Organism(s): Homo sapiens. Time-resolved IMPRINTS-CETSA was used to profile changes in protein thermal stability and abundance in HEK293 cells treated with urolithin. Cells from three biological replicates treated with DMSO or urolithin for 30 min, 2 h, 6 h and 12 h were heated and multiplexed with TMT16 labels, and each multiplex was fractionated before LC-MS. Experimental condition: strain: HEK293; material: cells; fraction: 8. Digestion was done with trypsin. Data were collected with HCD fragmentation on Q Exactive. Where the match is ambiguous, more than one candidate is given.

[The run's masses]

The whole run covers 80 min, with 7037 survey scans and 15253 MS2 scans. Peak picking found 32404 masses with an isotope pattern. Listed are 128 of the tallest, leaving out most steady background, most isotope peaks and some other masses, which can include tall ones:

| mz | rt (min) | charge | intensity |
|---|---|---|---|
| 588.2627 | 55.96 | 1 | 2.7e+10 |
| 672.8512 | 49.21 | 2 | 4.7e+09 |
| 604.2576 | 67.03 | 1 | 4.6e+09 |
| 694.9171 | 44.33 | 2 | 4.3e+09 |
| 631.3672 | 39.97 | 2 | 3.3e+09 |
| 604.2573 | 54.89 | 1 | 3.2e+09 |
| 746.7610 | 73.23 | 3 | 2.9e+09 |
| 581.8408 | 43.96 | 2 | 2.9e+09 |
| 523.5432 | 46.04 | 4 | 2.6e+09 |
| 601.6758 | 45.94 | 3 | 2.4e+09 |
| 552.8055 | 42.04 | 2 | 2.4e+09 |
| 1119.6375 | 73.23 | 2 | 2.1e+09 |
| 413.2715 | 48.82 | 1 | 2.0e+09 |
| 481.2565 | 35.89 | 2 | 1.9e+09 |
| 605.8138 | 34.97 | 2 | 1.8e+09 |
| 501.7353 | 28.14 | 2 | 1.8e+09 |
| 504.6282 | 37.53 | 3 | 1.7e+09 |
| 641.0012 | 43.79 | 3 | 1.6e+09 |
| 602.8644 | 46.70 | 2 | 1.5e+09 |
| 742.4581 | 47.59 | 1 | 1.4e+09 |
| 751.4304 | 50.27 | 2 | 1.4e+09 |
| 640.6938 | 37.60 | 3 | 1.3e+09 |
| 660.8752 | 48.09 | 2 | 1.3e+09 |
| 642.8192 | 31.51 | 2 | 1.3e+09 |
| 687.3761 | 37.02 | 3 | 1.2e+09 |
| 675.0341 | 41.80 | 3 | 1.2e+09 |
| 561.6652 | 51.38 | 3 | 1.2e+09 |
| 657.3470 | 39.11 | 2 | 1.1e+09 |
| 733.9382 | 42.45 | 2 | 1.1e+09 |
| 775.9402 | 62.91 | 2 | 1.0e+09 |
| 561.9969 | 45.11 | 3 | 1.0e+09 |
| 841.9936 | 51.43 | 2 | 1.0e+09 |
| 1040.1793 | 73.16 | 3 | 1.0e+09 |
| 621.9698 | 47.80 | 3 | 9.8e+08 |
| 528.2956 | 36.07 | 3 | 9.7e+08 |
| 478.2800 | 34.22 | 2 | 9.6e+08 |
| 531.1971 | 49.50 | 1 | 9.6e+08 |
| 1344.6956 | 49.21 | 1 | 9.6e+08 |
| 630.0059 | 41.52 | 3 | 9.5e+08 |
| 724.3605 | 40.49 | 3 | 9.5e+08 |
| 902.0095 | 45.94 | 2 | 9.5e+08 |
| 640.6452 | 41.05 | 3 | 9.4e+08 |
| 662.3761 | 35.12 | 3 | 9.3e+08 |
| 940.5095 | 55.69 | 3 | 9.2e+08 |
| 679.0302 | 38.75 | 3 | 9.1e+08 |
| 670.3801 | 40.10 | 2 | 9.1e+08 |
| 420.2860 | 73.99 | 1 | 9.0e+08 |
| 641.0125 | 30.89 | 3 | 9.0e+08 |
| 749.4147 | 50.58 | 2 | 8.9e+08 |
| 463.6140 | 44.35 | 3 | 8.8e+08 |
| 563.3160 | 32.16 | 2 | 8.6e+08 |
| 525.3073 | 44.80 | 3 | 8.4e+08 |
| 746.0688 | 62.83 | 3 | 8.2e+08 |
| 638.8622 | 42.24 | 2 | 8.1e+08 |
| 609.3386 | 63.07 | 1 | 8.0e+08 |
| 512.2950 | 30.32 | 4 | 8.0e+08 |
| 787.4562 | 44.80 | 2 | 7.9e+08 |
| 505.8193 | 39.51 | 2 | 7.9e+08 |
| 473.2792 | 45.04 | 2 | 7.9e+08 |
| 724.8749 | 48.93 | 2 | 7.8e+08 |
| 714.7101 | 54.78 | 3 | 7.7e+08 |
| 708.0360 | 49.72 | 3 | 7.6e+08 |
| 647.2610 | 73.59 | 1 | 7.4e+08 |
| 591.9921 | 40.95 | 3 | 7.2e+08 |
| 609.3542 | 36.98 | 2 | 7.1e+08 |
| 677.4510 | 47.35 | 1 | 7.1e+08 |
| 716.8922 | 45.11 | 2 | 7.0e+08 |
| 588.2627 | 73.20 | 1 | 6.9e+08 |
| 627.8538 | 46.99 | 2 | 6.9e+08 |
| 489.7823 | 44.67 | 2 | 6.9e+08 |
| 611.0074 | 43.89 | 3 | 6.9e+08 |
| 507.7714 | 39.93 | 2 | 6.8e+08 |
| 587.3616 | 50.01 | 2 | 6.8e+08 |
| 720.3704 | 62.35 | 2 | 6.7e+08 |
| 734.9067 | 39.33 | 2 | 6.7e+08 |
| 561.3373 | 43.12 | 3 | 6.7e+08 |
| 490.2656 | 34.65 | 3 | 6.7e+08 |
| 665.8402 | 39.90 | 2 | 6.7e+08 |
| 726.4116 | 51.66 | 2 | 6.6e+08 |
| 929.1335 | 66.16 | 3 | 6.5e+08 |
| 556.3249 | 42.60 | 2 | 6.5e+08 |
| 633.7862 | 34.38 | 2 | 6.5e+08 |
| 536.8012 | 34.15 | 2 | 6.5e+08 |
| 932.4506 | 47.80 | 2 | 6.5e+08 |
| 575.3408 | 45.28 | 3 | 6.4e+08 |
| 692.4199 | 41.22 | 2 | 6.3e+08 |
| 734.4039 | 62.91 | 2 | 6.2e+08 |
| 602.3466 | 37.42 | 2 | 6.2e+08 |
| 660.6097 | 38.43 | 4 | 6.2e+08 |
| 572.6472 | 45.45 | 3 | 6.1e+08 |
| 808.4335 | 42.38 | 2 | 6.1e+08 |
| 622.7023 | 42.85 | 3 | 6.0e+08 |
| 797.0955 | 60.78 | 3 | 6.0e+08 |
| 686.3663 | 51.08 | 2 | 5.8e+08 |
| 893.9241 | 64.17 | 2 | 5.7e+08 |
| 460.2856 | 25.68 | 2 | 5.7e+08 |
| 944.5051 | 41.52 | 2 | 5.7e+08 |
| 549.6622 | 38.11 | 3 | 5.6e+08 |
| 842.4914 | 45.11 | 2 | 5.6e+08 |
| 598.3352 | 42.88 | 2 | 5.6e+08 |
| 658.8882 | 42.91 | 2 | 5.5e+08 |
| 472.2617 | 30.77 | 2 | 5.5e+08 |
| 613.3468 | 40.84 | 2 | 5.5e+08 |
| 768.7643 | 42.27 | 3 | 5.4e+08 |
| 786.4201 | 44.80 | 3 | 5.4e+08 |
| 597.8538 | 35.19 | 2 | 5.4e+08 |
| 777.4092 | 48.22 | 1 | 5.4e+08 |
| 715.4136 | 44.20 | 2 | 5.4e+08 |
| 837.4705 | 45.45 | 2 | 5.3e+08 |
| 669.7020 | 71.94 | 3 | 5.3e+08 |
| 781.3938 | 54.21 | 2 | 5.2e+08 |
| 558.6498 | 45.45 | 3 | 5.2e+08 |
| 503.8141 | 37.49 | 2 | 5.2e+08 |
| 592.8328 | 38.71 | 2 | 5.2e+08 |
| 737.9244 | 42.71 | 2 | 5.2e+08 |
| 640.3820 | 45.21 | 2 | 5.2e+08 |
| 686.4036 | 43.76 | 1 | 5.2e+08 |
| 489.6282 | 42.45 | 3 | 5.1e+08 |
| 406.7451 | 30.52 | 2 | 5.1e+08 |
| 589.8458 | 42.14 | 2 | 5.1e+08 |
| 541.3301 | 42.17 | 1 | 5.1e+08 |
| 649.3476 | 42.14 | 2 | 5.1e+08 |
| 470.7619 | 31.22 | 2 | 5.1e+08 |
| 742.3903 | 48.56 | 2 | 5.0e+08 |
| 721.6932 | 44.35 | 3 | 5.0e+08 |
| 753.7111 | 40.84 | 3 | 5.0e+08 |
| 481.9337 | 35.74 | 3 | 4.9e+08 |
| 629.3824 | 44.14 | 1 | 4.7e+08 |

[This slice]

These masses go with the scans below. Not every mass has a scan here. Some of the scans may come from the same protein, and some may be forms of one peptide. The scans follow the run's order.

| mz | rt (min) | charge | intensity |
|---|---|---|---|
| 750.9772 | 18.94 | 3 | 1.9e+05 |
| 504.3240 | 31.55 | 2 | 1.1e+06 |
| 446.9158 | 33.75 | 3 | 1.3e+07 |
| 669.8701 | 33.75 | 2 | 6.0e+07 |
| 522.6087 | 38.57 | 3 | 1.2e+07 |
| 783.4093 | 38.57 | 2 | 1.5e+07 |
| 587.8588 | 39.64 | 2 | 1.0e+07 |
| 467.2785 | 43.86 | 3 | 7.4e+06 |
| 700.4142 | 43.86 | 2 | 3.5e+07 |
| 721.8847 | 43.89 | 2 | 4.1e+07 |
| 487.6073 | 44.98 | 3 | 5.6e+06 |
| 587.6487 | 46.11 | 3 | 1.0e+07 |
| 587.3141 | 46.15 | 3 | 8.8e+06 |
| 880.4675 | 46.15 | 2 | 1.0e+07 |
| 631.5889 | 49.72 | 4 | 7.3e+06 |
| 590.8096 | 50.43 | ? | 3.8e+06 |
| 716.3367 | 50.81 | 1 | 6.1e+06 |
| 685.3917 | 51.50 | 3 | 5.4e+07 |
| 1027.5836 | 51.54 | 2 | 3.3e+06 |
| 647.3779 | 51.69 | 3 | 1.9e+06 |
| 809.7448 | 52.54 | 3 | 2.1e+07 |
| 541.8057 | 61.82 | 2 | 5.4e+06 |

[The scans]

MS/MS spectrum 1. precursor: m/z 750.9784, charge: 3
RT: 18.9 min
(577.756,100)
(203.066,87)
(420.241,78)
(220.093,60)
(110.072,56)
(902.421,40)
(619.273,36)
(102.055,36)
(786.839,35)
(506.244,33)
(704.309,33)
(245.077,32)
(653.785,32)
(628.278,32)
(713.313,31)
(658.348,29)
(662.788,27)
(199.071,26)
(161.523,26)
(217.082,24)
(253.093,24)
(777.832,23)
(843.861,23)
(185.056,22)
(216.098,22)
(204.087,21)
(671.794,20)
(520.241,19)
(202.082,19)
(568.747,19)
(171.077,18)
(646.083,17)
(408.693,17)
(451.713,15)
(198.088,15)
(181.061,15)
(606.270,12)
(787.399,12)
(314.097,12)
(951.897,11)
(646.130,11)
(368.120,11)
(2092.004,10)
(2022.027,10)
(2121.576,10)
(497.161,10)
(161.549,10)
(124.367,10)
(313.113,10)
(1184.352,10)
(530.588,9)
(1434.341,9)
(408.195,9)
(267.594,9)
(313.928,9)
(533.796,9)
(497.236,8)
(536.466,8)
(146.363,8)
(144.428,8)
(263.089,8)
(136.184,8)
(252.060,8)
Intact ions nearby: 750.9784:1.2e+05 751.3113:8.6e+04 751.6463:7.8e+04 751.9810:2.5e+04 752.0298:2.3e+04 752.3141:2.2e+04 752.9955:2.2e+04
Fragment annotation: 220.093 -> y(2) +SN, 420.241 -> b(1) +[TMTpro]-D, 658.348 -> b(3) +TH, 902.421 -> b(5) +ED, 451.713 -> b(5)++, 520.241 -> b(6)++ +H, 577.756 -> b(7)++ +D, 628.278 -> b(8)++ +T, 671.794 -> b(9)++ +S, 786.839 -> b(11)++ +TE, 843.861 -> b(12)++ +N, 951.897 -> b(14)++ +TD, 202.082 -> y(2)-H2O, 203.066 -> y(2)-NH3, 568.747 -> b(7)-H2O++, 619.273 -> b(8)-H2O++, 662.788 -> b(9)-H2O++, 713.313 -> b(10)-H2O++, 777.832 -> b(11)-H2O++, 198.088 -> int. NT-H2O, 199.071 -> int. DT-H2O, 216.098 -> int. NT, 217.082 -> int. DT, 245.077 -> int. ED, 253.093 -> int. DH, 368.120 -> int. DHD, 497.161 -> int. EDHD, 102.055 -> E immonium, 110.072 -> H immonium
Sequence: [TMTpro]-DTHEDHDTSTENTDESN
Estimated probability: 0.99
Other candidates: none close

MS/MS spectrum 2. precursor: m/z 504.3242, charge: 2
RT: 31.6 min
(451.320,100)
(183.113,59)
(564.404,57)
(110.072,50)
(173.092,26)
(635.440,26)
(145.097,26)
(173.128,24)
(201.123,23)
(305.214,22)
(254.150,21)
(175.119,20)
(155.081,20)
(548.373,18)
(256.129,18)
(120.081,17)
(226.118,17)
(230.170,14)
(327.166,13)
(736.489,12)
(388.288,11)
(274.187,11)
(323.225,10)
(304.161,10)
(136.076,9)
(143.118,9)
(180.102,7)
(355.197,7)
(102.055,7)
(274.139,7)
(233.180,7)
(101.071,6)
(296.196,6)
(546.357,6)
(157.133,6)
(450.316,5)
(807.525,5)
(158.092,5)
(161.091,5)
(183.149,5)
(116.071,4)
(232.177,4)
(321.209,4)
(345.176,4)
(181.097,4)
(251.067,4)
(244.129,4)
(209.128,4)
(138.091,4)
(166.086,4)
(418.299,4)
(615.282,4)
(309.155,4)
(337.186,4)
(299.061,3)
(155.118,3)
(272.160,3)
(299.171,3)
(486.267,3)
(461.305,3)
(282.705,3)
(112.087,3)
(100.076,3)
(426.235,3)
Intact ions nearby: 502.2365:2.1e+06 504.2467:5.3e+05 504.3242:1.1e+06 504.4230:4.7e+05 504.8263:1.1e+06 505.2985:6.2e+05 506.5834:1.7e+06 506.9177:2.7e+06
Fragment annotation: 451.320 -> y(1) +K[TMTpro], 564.404 -> y(2) +L, 635.440 -> y(3) +A, 736.489 -> y(4) +T, 807.525 -> y(5) +A, 201.123 -> b(2) +VT, 272.160 -> b(3) +A, 183.113 -> b(2)-H2O, 254.150 -> b(3)-H2O, 355.197 -> b(4)-H2O, 426.235 -> b(5)-H2O, 173.128 -> a(2), 145.097 -> int. TA-CO, 155.081 -> int. TA-H2O, 173.092 -> int. TA, 226.118 -> int. ATA-H2O, 244.129 -> int. ATA, 256.129 -> int. TAT-H2O, 274.139 -> int. TAT, 345.176 -> int. TATA, 305.214 -> tag ion
Sequence: VTATALK[TMTpro]
Estimated probability: 0.98
Other candidates: none close

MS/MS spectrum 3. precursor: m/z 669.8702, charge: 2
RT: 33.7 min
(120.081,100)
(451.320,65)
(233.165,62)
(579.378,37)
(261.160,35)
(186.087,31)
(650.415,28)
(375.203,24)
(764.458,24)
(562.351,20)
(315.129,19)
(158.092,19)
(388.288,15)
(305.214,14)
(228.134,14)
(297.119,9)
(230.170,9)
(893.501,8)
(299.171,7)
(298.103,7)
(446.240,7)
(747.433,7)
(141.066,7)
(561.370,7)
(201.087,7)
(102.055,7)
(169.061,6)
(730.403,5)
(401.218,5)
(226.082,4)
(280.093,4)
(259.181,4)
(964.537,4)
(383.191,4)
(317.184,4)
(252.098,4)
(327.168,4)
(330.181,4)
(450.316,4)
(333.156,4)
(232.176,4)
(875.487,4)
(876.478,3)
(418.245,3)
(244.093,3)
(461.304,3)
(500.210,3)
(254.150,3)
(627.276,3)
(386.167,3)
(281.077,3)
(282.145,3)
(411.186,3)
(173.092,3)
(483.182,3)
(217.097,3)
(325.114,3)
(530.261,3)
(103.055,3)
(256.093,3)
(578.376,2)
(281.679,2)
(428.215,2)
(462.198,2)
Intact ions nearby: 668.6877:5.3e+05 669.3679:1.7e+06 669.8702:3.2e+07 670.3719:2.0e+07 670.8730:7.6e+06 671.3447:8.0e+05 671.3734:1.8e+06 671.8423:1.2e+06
Fragment annotation: 451.320 -> y(1) +K[TMTpro], 579.378 -> y(2) +Q, 650.415 -> y(3) +A, 764.458 -> y(4) +N, 893.501 -> y(5) +E, 964.537 -> y(6) +A, 261.160 -> b(2) +FL, 375.203 -> b(3) +N, 446.240 -> b(4) +A, 561.370 -> y(2)-H2O, 562.351 -> y(2)-NH3, 747.433 -> y(4)-NH3, 875.487 -> y(5)-H2O, 876.478 -> y(5)-NH3, 233.165 -> a(2), 418.245 -> a(4), 158.092 -> int. NA-CO, 173.092 -> int. AE-CO, 186.087 -> int. NA, 201.087 -> int. AE, 226.082 -> int. EN-H2O, 228.134 -> int. LN, 244.093 -> int. EN, 297.119 -> int. NAE-H2O, 299.171 -> int. LNA, 315.129 -> int. NAE, 386.167 -> int. AENA, 428.215 -> int. LNAE, 102.055 -> E immonium, 120.081 -> F immonium, 305.214 -> tag ion
Sequence: FLNAENAQK[TMTpro]
Estimated probability: 0.99
Other candidates: none close

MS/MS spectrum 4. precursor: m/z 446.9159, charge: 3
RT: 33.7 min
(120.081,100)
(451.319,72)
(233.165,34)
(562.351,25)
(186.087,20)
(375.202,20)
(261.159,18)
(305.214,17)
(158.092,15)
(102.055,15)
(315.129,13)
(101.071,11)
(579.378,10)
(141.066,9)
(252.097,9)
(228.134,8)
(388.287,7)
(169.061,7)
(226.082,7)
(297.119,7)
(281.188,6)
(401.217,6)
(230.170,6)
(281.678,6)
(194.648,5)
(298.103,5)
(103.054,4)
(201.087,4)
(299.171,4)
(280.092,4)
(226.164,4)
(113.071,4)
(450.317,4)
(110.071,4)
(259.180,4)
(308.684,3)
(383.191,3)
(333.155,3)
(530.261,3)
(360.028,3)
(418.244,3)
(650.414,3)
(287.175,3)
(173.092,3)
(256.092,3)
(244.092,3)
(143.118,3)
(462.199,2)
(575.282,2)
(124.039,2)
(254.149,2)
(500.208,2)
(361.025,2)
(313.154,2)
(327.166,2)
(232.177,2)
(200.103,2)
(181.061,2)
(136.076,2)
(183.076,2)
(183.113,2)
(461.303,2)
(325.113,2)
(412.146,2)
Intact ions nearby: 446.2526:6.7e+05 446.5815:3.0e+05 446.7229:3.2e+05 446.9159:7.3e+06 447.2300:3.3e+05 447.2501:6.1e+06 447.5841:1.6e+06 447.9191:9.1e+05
Same neutral mass as scan 3, in a different charge state and at about the same time. The peaks in common include scan 3's b(2), b(3), y(1), y(2) and y(3).
Fragment annotation: 451.319 -> y(1) +K[TMTpro], 226.164 -> y(1)++, 579.378 -> y(2) +Q, 650.414 -> y(3) +A, 261.159 -> b(2) +FL, 375.202 -> b(3) +N, 575.282 -> b(5) +AE, 562.351 -> y(2)-NH3, 281.678 -> y(2)-NH3++, 233.165 -> a(2), 158.092 -> int. NA-CO, 173.092 -> int. AE-CO, 183.076 -> int. AE-H2O, 186.087 -> int. NA, 200.103 -> int. AQ, 201.087 -> int. AE, 226.082 -> int. EN-H2O, 228.134 -> int. LN, 244.092 -> int. EN, 297.119 -> int. NAE-H2O, 299.171 -> int. LNA, 315.129 -> int. NAE, 101.071 -> Q immonium, 102.055 -> E immonium, 120.081 -> F immonium, 305.214 -> tag ion
Sequence: FLNAENAQK[TMTpro]
Estimated probability: 0.99
Other candidates: none close

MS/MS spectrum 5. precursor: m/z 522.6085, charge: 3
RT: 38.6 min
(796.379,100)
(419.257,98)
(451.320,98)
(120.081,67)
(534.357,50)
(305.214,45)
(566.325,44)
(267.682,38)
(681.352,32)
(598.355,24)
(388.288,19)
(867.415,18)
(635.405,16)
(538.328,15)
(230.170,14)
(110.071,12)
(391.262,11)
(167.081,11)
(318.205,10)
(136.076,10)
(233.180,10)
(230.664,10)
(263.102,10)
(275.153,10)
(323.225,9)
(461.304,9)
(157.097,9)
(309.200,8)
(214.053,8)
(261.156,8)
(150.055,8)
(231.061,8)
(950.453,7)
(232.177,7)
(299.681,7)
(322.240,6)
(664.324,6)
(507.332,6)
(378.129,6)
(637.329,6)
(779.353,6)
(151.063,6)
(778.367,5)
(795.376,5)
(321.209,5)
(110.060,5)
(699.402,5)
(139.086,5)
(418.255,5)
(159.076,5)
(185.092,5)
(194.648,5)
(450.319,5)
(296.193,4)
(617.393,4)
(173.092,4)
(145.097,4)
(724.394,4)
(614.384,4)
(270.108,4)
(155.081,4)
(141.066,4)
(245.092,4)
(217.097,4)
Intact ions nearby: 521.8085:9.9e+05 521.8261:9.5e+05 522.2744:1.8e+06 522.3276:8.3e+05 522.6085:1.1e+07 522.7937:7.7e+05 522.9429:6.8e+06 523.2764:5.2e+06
Fragment annotation: 451.320 -> y(1) +K[TMTpro], 598.355 -> y(2) +M[Oxidation], 299.681 -> y(2)++, 699.402 -> y(3) +T, 419.257 -> b(1) +[TMTpro]-N, 566.325 -> b(2) +F, 681.352 -> b(3) +D, 796.379 -> b(4) +D, 867.415 -> b(5) +A, 534.357 -> y(2)-CH4SO, 267.682 -> y(2)-CH4SO++, 635.405 -> y(3)-CH4SO, 664.324 -> b(3)-NH3, 778.367 -> b(4)-H2O, 779.353 -> b(4)-NH3, 950.453 -> b(6)-H2O, 391.262 -> a(1), 538.328 -> a(2), 145.097 -> int. AT-CO, 155.081 -> int. AT-H2O, 173.092 -> int. AT, 231.061 -> int. DD, 263.102 -> int. FD, 378.129 -> int. FDD, 120.081 -> F immonium, 305.214 -> tag ion
Sequence: [TMTpro]-NFDDATM[Oxidation]K[TMTpro]
Estimated probability: 0.99
Other candidates: none close

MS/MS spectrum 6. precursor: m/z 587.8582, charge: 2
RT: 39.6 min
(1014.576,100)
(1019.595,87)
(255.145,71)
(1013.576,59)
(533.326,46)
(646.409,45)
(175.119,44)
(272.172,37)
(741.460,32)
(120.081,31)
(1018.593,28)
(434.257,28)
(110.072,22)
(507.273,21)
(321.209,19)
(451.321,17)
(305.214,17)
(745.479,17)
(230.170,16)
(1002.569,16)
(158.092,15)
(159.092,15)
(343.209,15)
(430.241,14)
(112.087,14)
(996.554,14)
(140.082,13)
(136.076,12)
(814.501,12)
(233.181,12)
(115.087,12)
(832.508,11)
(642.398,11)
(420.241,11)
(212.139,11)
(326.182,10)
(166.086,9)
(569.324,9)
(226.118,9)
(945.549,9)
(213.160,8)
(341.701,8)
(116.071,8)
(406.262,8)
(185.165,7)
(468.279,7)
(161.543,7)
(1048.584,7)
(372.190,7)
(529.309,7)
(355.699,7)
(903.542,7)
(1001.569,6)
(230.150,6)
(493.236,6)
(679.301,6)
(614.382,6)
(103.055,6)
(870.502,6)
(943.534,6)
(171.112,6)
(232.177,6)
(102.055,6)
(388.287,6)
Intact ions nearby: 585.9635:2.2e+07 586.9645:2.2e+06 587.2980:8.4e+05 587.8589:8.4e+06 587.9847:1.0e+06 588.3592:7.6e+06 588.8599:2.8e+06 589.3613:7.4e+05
Fragment annotation: 175.119 -> y(1) +R, 272.172 -> y(2) +P, 343.209 -> y(3) +A, 430.241 -> y(4) +S, 529.309 -> y(5) +V, 642.398 -> y(6) +L, 741.460 -> y(7) +V, 434.257 -> b(1) +[TMTpro]-E, 533.326 -> b(2) +V, 646.409 -> b(3) +L, 745.479 -> b(4) +V, 832.508 -> b(5) +S, 903.542 -> b(6) +A, 158.092 -> y(1)-NH3, 255.145 -> y(2)-NH3, 326.182 -> y(3)-NH3, 814.501 -> b(5)-H2O, 406.262 -> a(1), 102.055 -> E immonium, 112.087 -> R-NH3 immonium, 305.214 -> tag ion
Sequence: [TMTpro]-EVLVSAPR
Estimated probability: 0.99
Other candidates: none close

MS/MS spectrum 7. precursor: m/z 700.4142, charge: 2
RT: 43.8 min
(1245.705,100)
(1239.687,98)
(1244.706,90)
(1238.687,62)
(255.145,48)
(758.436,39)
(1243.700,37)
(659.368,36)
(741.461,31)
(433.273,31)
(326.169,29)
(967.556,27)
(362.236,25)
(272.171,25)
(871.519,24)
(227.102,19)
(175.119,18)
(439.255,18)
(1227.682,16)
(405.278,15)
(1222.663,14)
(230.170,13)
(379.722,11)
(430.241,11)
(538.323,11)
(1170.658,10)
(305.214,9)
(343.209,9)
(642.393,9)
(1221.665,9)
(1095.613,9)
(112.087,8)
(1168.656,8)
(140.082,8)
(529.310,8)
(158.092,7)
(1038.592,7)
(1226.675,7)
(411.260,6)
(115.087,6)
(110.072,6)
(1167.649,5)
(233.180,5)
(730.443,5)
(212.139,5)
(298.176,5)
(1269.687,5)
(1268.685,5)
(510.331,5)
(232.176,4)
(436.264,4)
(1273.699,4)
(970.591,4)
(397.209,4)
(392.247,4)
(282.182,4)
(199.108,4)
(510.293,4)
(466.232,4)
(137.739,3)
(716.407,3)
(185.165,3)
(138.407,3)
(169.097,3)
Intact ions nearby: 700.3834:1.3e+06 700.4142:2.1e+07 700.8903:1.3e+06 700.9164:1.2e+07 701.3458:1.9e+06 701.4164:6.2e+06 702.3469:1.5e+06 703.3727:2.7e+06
Relative to scan 6, the neutral mass is about 225.11 Da heavier. Shared peaks include scan 6's y(1), y(2), y(3), y(4), y(5), y(6) and y(7). Moved by the same mass: that scan's b(1) to 659.368 (b(4) here), b(2) to 758.436 (b(5) here), b(3) to 871.519 (b(6) here), b(4) to 970.591 (b(7) here).
Fragment annotation: 175.119 -> y(1) +R, 272.171 -> y(2) +P, 343.209 -> y(3) +A, 430.241 -> y(4) +S, 529.310 -> y(5) +V, 642.393 -> y(6) +L, 741.461 -> y(7) +V, 967.556 -> y(9) +PE, 1038.592 -> y(10) +A, 362.236 -> b(1) +[TMTpro]-G, 433.273 -> b(2) +A, 659.368 -> b(4) +PE, 758.436 -> b(5) +V, 871.519 -> b(6) +L, 970.591 -> b(7) +V, 158.092 -> y(1)-NH3, 255.145 -> y(2)-NH3, 405.278 -> a(2), 730.443 -> a(5), 326.169 -> int. PEV, 397.209 -> int. APEV, 439.255 -> int. PEVL, 538.323 -> int. PEVLV, 112.087 -> R-NH3 immonium, 305.214 -> tag ion
Sequence: [TMTpro]-GAPEVLVSAPR
Estimated probability: 0.99
Other candidates: none close

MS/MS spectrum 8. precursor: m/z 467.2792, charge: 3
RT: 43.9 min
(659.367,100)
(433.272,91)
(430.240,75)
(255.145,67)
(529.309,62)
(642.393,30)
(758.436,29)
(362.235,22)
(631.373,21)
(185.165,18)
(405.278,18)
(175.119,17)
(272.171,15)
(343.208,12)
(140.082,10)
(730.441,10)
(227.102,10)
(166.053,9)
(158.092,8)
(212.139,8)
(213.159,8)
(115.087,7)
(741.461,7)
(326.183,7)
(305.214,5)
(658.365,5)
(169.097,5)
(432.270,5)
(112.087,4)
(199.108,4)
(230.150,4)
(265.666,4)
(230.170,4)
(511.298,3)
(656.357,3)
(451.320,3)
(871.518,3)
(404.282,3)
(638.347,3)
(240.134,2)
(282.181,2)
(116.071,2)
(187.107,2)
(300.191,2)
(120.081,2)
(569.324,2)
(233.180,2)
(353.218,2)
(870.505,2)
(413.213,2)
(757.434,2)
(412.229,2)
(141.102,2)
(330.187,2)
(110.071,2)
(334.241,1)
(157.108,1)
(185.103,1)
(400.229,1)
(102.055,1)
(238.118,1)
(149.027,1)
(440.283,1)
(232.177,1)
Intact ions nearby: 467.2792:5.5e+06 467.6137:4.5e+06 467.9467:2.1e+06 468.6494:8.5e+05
The same neutral mass as scan 7, at another charge and at about the same time. The peaks in common include scan 7's b(6), y(1), y(2), y(3), y(4), y(5), y(6) and y(7).
Fragment annotation: 175.119 -> y(1) +R, 272.171 -> y(2) +P, 343.208 -> y(3) +A, 430.240 -> y(4) +S, 529.309 -> y(5) +V, 642.393 -> y(6) +L, 741.461 -> y(7) +V, 870.505 -> y(8) +E, 362.235 -> b(1) +[TMTpro]-G, 433.272 -> b(2) +A, 659.367 -> b(4) +PE, 758.436 -> b(5) +V, 871.518 -> b(6) +L, 157.108 -> y(1)-H2O, 158.092 -> y(1)-NH3, 255.145 -> y(2)-NH3, 326.183 -> y(3)-NH3, 412.229 -> y(4)-H2O, 413.213 -> y(4)-NH3, 511.298 -> y(5)-H2O, 334.241 -> a(1), 405.278 -> a(2), 631.373 -> a(4), 730.441 -> a(5), 141.102 -> int. AP-CO, 169.097 -> int. AP, 185.165 -> int. VL-CO, 187.107 -> int. VS, 199.108 -> int. PE-CO, 213.159 -> int. VL, 227.102 -> int. PE, 282.181 -> int. LVS-H2O, 300.191 -> int. LVS, 102.055 -> E immonium, 112.087 -> R-NH3 immonium, 305.214 -> tag ion
Sequence: [TMTpro]-GAPEVLVSAPR
Estimated probability: 0.99
Other candidates: none close

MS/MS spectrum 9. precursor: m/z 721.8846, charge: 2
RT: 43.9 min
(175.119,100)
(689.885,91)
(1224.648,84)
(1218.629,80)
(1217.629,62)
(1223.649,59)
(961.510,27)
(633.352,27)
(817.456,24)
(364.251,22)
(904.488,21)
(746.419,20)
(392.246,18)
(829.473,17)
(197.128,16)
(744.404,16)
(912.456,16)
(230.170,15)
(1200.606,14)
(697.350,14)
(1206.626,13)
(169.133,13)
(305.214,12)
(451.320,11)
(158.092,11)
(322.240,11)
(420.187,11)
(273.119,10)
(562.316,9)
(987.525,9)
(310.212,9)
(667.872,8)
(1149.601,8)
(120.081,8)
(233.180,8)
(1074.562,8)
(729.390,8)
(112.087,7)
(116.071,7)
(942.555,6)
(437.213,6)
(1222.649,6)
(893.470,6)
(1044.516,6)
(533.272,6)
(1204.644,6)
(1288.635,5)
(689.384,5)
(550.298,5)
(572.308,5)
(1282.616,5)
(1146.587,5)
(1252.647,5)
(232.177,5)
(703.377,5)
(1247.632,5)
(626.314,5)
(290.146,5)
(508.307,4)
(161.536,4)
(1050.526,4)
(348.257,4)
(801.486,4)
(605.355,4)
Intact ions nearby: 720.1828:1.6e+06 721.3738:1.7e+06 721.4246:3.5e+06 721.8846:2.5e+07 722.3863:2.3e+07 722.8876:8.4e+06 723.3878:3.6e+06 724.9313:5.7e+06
Fragment annotation: 175.119 -> y(1) +R, 290.146 -> y(2) +D, 437.213 -> y(3) +F, 550.298 -> y(4) +I, 746.419 -> y(6) +PV, 817.456 -> y(7) +A, 904.488 -> y(8) +S, 392.246 -> b(1) +[TMTpro]-S, 626.314 -> b(3) +M[Oxidation]S, 697.350 -> b(4) +A, 893.470 -> b(6) +PV, 158.092 -> y(1)-NH3, 273.119 -> y(2)-NH3, 420.187 -> y(3)-NH3, 533.272 -> y(4)-NH3, 729.390 -> y(6)-NH3, 987.525 -> y(9)-CH4SO, 562.316 -> b(3)-CH4SO, 633.352 -> b(4)-CH4SO, 829.473 -> b(6)-CH4SO, 942.555 -> b(7)-CH4SO, 364.251 -> a(1), 689.885 -> parent-CH4SO++, 310.212 -> int. PVI, 572.308 -> int. PVIFD, 112.087 -> R-NH3 immonium, 120.081 -> F immonium, 305.214 -> tag ion
Sequence: [TMTpro]-SM[Oxidation]SAPVIFDR
Estimated probability: 0.99
Other candidates: none close

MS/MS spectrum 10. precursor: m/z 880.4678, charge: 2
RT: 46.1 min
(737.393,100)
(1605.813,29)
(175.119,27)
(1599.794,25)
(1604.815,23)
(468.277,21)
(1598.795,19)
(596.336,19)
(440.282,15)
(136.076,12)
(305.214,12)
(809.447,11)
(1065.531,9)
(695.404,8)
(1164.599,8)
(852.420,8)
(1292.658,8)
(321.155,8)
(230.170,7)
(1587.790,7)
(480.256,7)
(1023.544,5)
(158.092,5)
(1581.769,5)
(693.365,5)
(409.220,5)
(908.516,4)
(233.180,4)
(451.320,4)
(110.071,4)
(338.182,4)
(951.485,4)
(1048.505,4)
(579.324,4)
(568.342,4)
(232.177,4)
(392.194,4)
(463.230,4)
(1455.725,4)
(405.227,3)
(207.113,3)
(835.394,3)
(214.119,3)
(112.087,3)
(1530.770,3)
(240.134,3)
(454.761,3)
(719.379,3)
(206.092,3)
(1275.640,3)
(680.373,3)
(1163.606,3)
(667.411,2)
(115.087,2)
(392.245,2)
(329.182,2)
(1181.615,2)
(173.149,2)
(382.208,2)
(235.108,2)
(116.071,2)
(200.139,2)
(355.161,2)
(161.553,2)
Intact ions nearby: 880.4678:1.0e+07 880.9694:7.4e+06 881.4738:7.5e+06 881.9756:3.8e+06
Fragment annotation: 175.119 -> y(1) +R, 338.182 -> y(2) +Y, 409.220 -> y(3) +A, 480.256 -> y(4) +A, 579.324 -> y(5) +V, 680.373 -> y(6) +T, 737.393 -> y(7) +G, 852.420 -> y(8) +D, 951.485 -> y(9) +V, 1065.531 -> y(10) +N, 1164.599 -> y(11) +V, 1292.658 -> y(12) +Q, 468.277 -> b(1) +[TMTpro]-Y, 596.336 -> b(2) +Q, 695.404 -> b(3) +V, 809.447 -> b(4) +N, 908.516 -> b(5) +V, 1023.544 -> b(6) +D, 1181.615 -> b(8) +GT, 158.092 -> y(1)-NH3, 321.155 -> y(2)-NH3, 392.194 -> y(3)-NH3, 463.230 -> y(4)-NH3, 719.379 -> y(7)-H2O, 835.394 -> y(8)-NH3, 1048.505 -> y(10)-NH3, 1275.640 -> y(12)-NH3, 1163.606 -> b(8)-H2O, 440.282 -> a(1), 568.342 -> a(2), 667.411 -> a(3), 207.113 -> int. AY-CO, 214.119 -> int. VN, 235.108 -> int. AY, 329.182 -> int. GTVA, 112.087 -> R-NH3 immonium, 136.076 -> Y immonium, 305.214 -> tag ion
Sequence: [TMTpro]-YQVNVDGTVAAYR
Estimated probability: 0.99
Other candidates: none close

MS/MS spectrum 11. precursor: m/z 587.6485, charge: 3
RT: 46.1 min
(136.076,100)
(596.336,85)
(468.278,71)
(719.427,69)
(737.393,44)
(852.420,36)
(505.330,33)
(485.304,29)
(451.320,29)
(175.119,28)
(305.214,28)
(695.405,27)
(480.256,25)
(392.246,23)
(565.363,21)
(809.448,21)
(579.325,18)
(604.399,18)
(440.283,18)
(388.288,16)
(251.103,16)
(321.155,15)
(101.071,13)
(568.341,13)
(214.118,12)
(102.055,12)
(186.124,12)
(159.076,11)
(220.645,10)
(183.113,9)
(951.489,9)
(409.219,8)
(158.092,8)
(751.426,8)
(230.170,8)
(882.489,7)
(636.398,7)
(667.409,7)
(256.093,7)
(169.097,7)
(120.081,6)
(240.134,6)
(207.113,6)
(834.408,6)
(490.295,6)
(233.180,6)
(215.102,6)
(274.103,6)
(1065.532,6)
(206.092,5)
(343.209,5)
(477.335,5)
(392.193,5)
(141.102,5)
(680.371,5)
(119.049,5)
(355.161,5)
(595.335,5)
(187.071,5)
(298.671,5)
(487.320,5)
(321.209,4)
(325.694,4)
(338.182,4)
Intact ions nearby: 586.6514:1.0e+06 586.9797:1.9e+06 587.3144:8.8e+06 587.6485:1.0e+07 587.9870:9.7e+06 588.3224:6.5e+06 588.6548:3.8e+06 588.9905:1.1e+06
Fragment annotation: 175.119 -> y(1) +R, 338.182 -> y(2) +Y, 409.219 -> y(3) +A, 480.256 -> y(4) +A, 579.325 -> y(5) +V, 680.371 -> y(6) +T, 737.393 -> y(7) +G, 852.420 -> y(8) +D, 951.489 -> y(9) +V, 1065.532 -> y(10) +N, 468.278 -> b(1) +[TMTpro]-Y, 596.336 -> b(2) +Q, 695.405 -> b(3) +V, 809.448 -> b(4) +N, 158.092 -> y(1)-NH3, 321.155 -> y(2)-NH3, 392.193 -> y(3)-NH3, 834.408 -> y(8)-H2O, 440.283 -> a(1), 568.341 -> a(2), 667.409 -> a(3), 159.076 -> int. GT, 186.124 -> int. VN-CO, 214.118 -> int. VN, 215.102 -> int. VD, 256.093 -> int. DGT-H2O, 274.103 -> int. DGT, 101.071 -> Q immonium, 136.076 -> Y immonium, 305.214 -> tag ion
Sequence: [TMTpro]-YQVNVDGTVAAYR picked at isotope +1
Estimated probability: 0.99
Other candidates: none close

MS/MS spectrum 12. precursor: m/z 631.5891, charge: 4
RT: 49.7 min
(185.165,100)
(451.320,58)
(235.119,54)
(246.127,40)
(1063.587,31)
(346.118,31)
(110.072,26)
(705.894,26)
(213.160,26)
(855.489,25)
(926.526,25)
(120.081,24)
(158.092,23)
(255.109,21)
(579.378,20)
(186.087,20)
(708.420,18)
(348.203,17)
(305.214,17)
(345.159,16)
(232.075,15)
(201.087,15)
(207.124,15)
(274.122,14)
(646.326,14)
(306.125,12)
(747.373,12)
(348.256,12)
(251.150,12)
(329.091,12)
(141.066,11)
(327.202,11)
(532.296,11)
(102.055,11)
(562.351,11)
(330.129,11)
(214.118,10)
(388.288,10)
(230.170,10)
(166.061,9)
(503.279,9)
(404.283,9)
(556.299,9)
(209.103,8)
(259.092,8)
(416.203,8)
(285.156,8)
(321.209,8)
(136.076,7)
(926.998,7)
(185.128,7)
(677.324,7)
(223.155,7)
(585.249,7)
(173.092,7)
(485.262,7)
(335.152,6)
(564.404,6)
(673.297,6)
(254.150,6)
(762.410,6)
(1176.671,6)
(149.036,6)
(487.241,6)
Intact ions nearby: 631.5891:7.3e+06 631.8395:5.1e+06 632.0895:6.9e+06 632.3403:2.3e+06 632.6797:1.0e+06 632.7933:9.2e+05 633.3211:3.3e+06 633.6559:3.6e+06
Fragment annotation: 451.320 -> y(1) +K[TMTpro], 579.378 -> y(2) +Q, 708.420 -> y(3) +E, 855.489 -> y(4) +F, 926.526 -> y(5) +A, 1063.587 -> y(6) +H, 532.296 -> y(6)++, 1176.671 -> y(7) +I, 705.894 -> y(9)++ +PH, 926.998 -> y(13)++, 213.160 -> b(2) +LV, 327.202 -> b(3) +N, 562.351 -> y(2)-NH3, 185.165 -> a(2), 158.092 -> int. NA-CO, 173.092 -> int. AE-CO, 185.128 -> int. LA, 186.087 -> int. NA, 201.087 -> int. AE, 207.124 -> int. PH-CO, 209.103 -> int. HA, 214.118 -> int. VN, 223.155 -> int. HI-CO, 232.075 -> int. AC[Carbamidomethyl], 235.119 -> int. PH, 246.127 -> int. C[Carbamidomethyl]L-CO, 251.150 -> int. HI, 259.092 -> int. EE, 274.122 -> int. C[Carbamidomethyl]L, 285.156 -> int. VNA, 330.129 -> int. AEE, 345.159 -> int. AC[Carbamidomethyl]L, 346.118 -> int. NAC[Carbamidomethyl], 348.203 -> int. LPH, 485.262 -> int. PHIH, 556.299 -> int. PHIHA, 102.055 -> E immonium, 110.072 -> H immonium, 120.081 -> F immonium, 305.214 -> tag ion
Sequence: LVNAC[Carbamidomethyl]LAEELPHIHAFEQK[TMTpro]
Estimated probability: 0.99
Other candidates: none close

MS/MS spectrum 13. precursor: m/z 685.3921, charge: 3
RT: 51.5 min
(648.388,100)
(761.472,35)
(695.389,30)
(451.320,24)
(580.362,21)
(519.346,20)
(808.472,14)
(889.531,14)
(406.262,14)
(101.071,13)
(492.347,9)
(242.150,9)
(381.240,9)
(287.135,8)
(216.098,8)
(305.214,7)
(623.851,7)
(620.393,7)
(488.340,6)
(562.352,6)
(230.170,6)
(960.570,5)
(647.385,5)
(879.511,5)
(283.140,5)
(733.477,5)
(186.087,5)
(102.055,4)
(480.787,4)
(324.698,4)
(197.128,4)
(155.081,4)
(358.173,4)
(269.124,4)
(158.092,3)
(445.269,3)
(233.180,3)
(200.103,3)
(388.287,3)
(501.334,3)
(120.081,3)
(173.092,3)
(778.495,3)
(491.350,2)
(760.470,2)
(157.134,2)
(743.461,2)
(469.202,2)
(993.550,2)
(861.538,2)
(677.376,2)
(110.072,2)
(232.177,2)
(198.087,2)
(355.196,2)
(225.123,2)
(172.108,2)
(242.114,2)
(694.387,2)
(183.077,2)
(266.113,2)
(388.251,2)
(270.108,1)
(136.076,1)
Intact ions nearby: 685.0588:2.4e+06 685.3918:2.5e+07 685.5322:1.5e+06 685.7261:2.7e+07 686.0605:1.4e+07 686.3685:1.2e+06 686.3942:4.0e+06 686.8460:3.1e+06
Fragment annotation: 451.320 -> y(1) +K[TMTpro], 580.362 -> y(2) +E, 695.389 -> y(3) +D, 808.472 -> y(4) +L, 879.511 -> y(5) +A, 993.550 -> y(6) +N, 406.262 -> b(1) +[TMTpro]-T, 519.346 -> b(2) +I, 648.388 -> b(3) +E, 761.472 -> b(4) +I, 889.531 -> b(5) +Q, 960.570 -> b(6) +A, 562.352 -> y(2)-H2O, 677.376 -> y(3)-H2O, 501.334 -> b(2)-H2O, 743.461 -> b(4)-H2O, 491.350 -> a(2), 620.393 -> a(3), 733.477 -> a(4), 861.538 -> a(5), 155.081 -> int. AT-H2O, 158.092 -> int. NA-CO, 172.108 -> int. QA-CO, 173.092 -> int. AT, 186.087 -> int. NA, 198.087 -> int. TN-H2O, 200.103 -> int. QA, 216.098 -> int. TN, 242.150 -> int. IQ, 269.124 -> int. ATN-H2O, 287.135 -> int. ATN, 358.173 -> int. ATNA, 101.071 -> Q immonium, 102.055 -> E immonium, 305.214 -> tag ion
Sequence: [TMTpro]-TIEIQATNALDEK[TMTpro]
Estimated probability: 0.99
Other candidates: none close

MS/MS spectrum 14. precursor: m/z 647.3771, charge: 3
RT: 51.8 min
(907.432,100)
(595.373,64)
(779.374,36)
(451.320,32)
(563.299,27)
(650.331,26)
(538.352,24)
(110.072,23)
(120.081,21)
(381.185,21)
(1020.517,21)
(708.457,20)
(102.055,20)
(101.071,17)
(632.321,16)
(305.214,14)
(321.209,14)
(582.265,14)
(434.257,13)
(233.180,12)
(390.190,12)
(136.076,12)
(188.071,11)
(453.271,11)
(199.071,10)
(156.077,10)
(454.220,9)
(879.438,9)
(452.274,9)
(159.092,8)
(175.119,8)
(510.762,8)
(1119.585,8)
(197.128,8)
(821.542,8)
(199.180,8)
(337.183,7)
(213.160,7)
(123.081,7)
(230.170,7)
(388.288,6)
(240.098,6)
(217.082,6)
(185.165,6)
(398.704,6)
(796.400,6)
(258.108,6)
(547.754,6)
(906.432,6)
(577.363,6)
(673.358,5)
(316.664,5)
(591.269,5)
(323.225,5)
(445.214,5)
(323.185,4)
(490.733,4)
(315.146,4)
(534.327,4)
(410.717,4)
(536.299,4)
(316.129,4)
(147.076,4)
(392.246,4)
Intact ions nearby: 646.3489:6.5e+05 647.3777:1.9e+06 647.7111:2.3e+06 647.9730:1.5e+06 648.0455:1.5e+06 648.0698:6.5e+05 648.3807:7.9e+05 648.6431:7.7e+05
Fragment annotation: 451.320 -> y(1) +K[TMTpro], 538.352 -> y(2) +S, 595.373 -> y(3) +G, 708.457 -> y(4) +I, 821.542 -> y(5) +L, 434.257 -> b(1) +[TMTpro]-E, 563.299 -> b(2) +E, 650.331 -> b(3) +S, 779.374 -> b(4) +E, 907.432 -> b(5) +Q, 1020.517 -> b(6) +I, 1119.585 -> b(7) +V, 577.363 -> y(3)-H2O, 632.321 -> b(3)-H2O, 879.438 -> a(5), 185.165 -> int. IV-CO, 199.071 -> int. ES-H2O, 213.160 -> int. IV, 217.082 -> int. ES, 240.098 -> int. EQ-H2O, 258.108 -> int. EQ, 101.071 -> Q immonium, 102.055 -> E immonium, 305.214 -> tag ion
Sequence: [TMTpro]-EESEQIVLIGSK[TMTpro]
Estimated probability: 0.99
Other candidates: none close

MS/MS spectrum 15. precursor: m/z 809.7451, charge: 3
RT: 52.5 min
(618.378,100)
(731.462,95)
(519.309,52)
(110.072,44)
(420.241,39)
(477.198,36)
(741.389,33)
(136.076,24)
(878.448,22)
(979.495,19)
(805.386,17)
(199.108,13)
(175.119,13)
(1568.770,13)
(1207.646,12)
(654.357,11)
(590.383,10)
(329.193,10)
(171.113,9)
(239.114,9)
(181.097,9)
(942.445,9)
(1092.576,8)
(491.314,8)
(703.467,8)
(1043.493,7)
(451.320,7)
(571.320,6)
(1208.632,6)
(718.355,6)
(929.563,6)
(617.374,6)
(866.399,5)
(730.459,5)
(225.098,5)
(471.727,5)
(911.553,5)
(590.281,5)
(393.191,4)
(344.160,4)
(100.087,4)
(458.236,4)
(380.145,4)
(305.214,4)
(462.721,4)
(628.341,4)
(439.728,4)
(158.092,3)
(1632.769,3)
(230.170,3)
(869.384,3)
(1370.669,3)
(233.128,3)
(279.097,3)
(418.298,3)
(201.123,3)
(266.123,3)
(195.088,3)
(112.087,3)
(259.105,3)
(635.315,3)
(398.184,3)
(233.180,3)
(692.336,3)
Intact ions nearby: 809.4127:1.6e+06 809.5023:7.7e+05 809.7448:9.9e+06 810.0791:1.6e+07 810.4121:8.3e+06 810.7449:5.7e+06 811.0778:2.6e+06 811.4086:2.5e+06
Fragment annotation: 175.119 -> y(1) +R, 393.191 -> y(3) +AM[Oxidation], 635.315 -> y(5) +LE, 869.384 -> y(7) +SM[Oxidation], 420.241 -> b(1) +[TMTpro]-D, 519.309 -> b(2) +V, 618.378 -> b(3) +V, 731.462 -> b(4) +L, 929.563 -> b(6) +PT, 1207.646 -> b(8) +YD, 158.092 -> y(1)-NH3, 329.193 -> y(3)-CH4SO, 458.236 -> y(4)-CH4SO, 571.320 -> y(5)-CH4SO, 718.355 -> y(6)-CH4SO, 805.386 -> y(7)-CH4SO, 942.445 -> y(8)-CH4SO, 1043.493 -> y(9)-CH4SO, 1632.769 -> y(14)-CH4SO, 911.553 -> b(6)-H2O, 491.314 -> a(2), 590.383 -> a(3), 703.467 -> a(4), 171.113 -> int. PT-CO, 181.097 -> int. PT-H2O, 199.108 -> int. PT, 225.098 -> int. HS, 239.114 -> int. TH, 279.097 -> int. YD, 380.145 -> int. TYD, 477.198 -> int. PTYD, 590.281 -> int. PTYDI, 110.072 -> H immonium, 112.087 -> R-NH3 immonium, 136.076 -> Y immonium, 305.214 -> tag ion
Sequence: [TMTpro]-DVVLPTYDITHSM[Oxidation]LEAM[Oxidation]R
Estimated probability: 0.99
Other candidates: none close

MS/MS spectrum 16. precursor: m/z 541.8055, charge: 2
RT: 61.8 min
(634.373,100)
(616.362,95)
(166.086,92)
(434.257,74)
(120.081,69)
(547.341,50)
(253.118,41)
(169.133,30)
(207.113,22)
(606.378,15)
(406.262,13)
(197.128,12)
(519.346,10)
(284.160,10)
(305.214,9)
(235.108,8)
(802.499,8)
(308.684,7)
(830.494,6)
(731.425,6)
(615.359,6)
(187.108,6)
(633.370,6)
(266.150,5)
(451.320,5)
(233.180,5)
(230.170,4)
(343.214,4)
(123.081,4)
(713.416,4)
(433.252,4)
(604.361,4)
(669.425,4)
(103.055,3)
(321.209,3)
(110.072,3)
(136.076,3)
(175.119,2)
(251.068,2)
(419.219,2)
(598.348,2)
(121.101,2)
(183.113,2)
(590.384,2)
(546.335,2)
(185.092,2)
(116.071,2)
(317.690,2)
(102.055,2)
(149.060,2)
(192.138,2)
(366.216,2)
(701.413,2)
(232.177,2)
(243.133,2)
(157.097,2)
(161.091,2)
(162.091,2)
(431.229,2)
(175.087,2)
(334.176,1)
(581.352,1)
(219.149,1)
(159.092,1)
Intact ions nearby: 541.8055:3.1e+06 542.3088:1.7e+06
Fragment annotation: 166.086 -> y(1) +F, 253.118 -> y(2) +S, 434.257 -> b(1) +[TMTpro]-E, 547.341 -> b(2) +L, 634.373 -> b(3) +S, 731.425 -> b(4) +P, 830.494 -> b(5) +V, 235.108 -> y(2)-H2O, 334.176 -> y(3)-H2O, 431.229 -> y(4)-H2O, 616.362 -> b(3)-H2O, 713.416 -> b(4)-H2O, 406.262 -> a(1), 519.346 -> a(2), 606.378 -> a(3), 802.499 -> a(5), 157.097 -> int. SP-CO, 169.133 -> int. PV-CO, 185.092 -> int. SP, 187.108 -> int. VS, 197.128 -> int. PV, 266.150 -> int. SPV-H2O, 284.160 -> int. SPV, 102.055 -> E immonium, 120.081 -> F immonium, 305.214 -> tag ion
Sequence: [TMTpro]-ELSPVSF
Estimated probability: 0.99
Other candidates: none close

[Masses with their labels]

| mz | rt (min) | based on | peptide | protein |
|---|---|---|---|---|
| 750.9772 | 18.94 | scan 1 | [TMTpro]-DTHEDHDTSTENTDESN | RANBP1 |
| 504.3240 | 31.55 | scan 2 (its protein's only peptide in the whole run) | VTATALK[TMTpro] | TSR2 (rests on one peptide) |
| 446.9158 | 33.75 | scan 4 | FLNAENAQK[TMTpro] | RANBP1 |
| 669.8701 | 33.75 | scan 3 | FLNAENAQK[TMTpro] | RANBP1 |
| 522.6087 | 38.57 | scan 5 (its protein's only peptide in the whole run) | [TMTpro]-NFDDATM[Oxidation]K[TMTpro] | CNN2 (rests on one peptide) |
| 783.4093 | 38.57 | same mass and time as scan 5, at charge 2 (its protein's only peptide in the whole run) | [TMTpro]-NFDDATM[Oxidation]K[TMTpro] | CNN2 (rests on one peptide) |
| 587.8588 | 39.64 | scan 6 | [TMTpro]-EVLVSAPR | POGLUT3 |
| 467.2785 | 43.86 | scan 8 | [TMTpro]-GAPEVLVSAPR | POGLUT3 |
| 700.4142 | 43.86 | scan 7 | [TMTpro]-GAPEVLVSAPR | POGLUT3 |
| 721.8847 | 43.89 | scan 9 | [TMTpro]-SM[Oxidation]SAPVIFDR | SNX2 |
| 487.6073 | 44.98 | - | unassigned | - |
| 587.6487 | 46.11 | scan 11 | [TMTpro]-YQVNVDGTVAAYR picked at isotope +1 | POGLUT3 |
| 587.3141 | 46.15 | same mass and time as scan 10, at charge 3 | [TMTpro]-YQVNVDGTVAAYR | POGLUT3 |
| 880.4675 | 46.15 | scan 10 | [TMTpro]-YQVNVDGTVAAYR | POGLUT3 |
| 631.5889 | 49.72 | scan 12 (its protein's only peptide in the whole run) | LVNAC[Carbamidomethyl]LAEELPHIHAFEQK[TMTpro] | BOLA2 (rests on one peptide) |
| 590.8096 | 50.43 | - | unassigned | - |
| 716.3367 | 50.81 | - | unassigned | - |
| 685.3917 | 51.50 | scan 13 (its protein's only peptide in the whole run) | [TMTpro]-TIEIQATNALDEK[TMTpro] | LZTFL1 (rests on one peptide) |
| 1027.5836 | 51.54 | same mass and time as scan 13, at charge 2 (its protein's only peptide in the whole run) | [TMTpro]-TIEIQATNALDEK[TMTpro] | LZTFL1 (rests on one peptide) |
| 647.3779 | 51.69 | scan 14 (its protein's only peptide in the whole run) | [TMTpro]-EESEQIVLIGSK[TMTpro] | SYK (rests on one peptide) |
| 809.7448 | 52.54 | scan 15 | [TMTpro]-DVVLPTYDITHSM[Oxidation]LEAM[Oxidation]R | POGLUT3 |
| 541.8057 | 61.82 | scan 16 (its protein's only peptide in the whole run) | [TMTpro]-ELSPVSF | RWDD4 (rests on one peptide) |

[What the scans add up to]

- Scans 1, 3 and 4: 2 peptides of Ran-specific GTPase-activating protein (RANBP1, P43487). These scans cover residues 6-22 and 142-150 of its 201 residues.
- Scans 6, 7, 8, 10, 11 and 15: 4 peptides of Protein O-glucosyltransferase 3 (POGLUT3, Q7Z4H8). These scans cover residues 21-31, 270-287 and 369-381 of its 507 residues.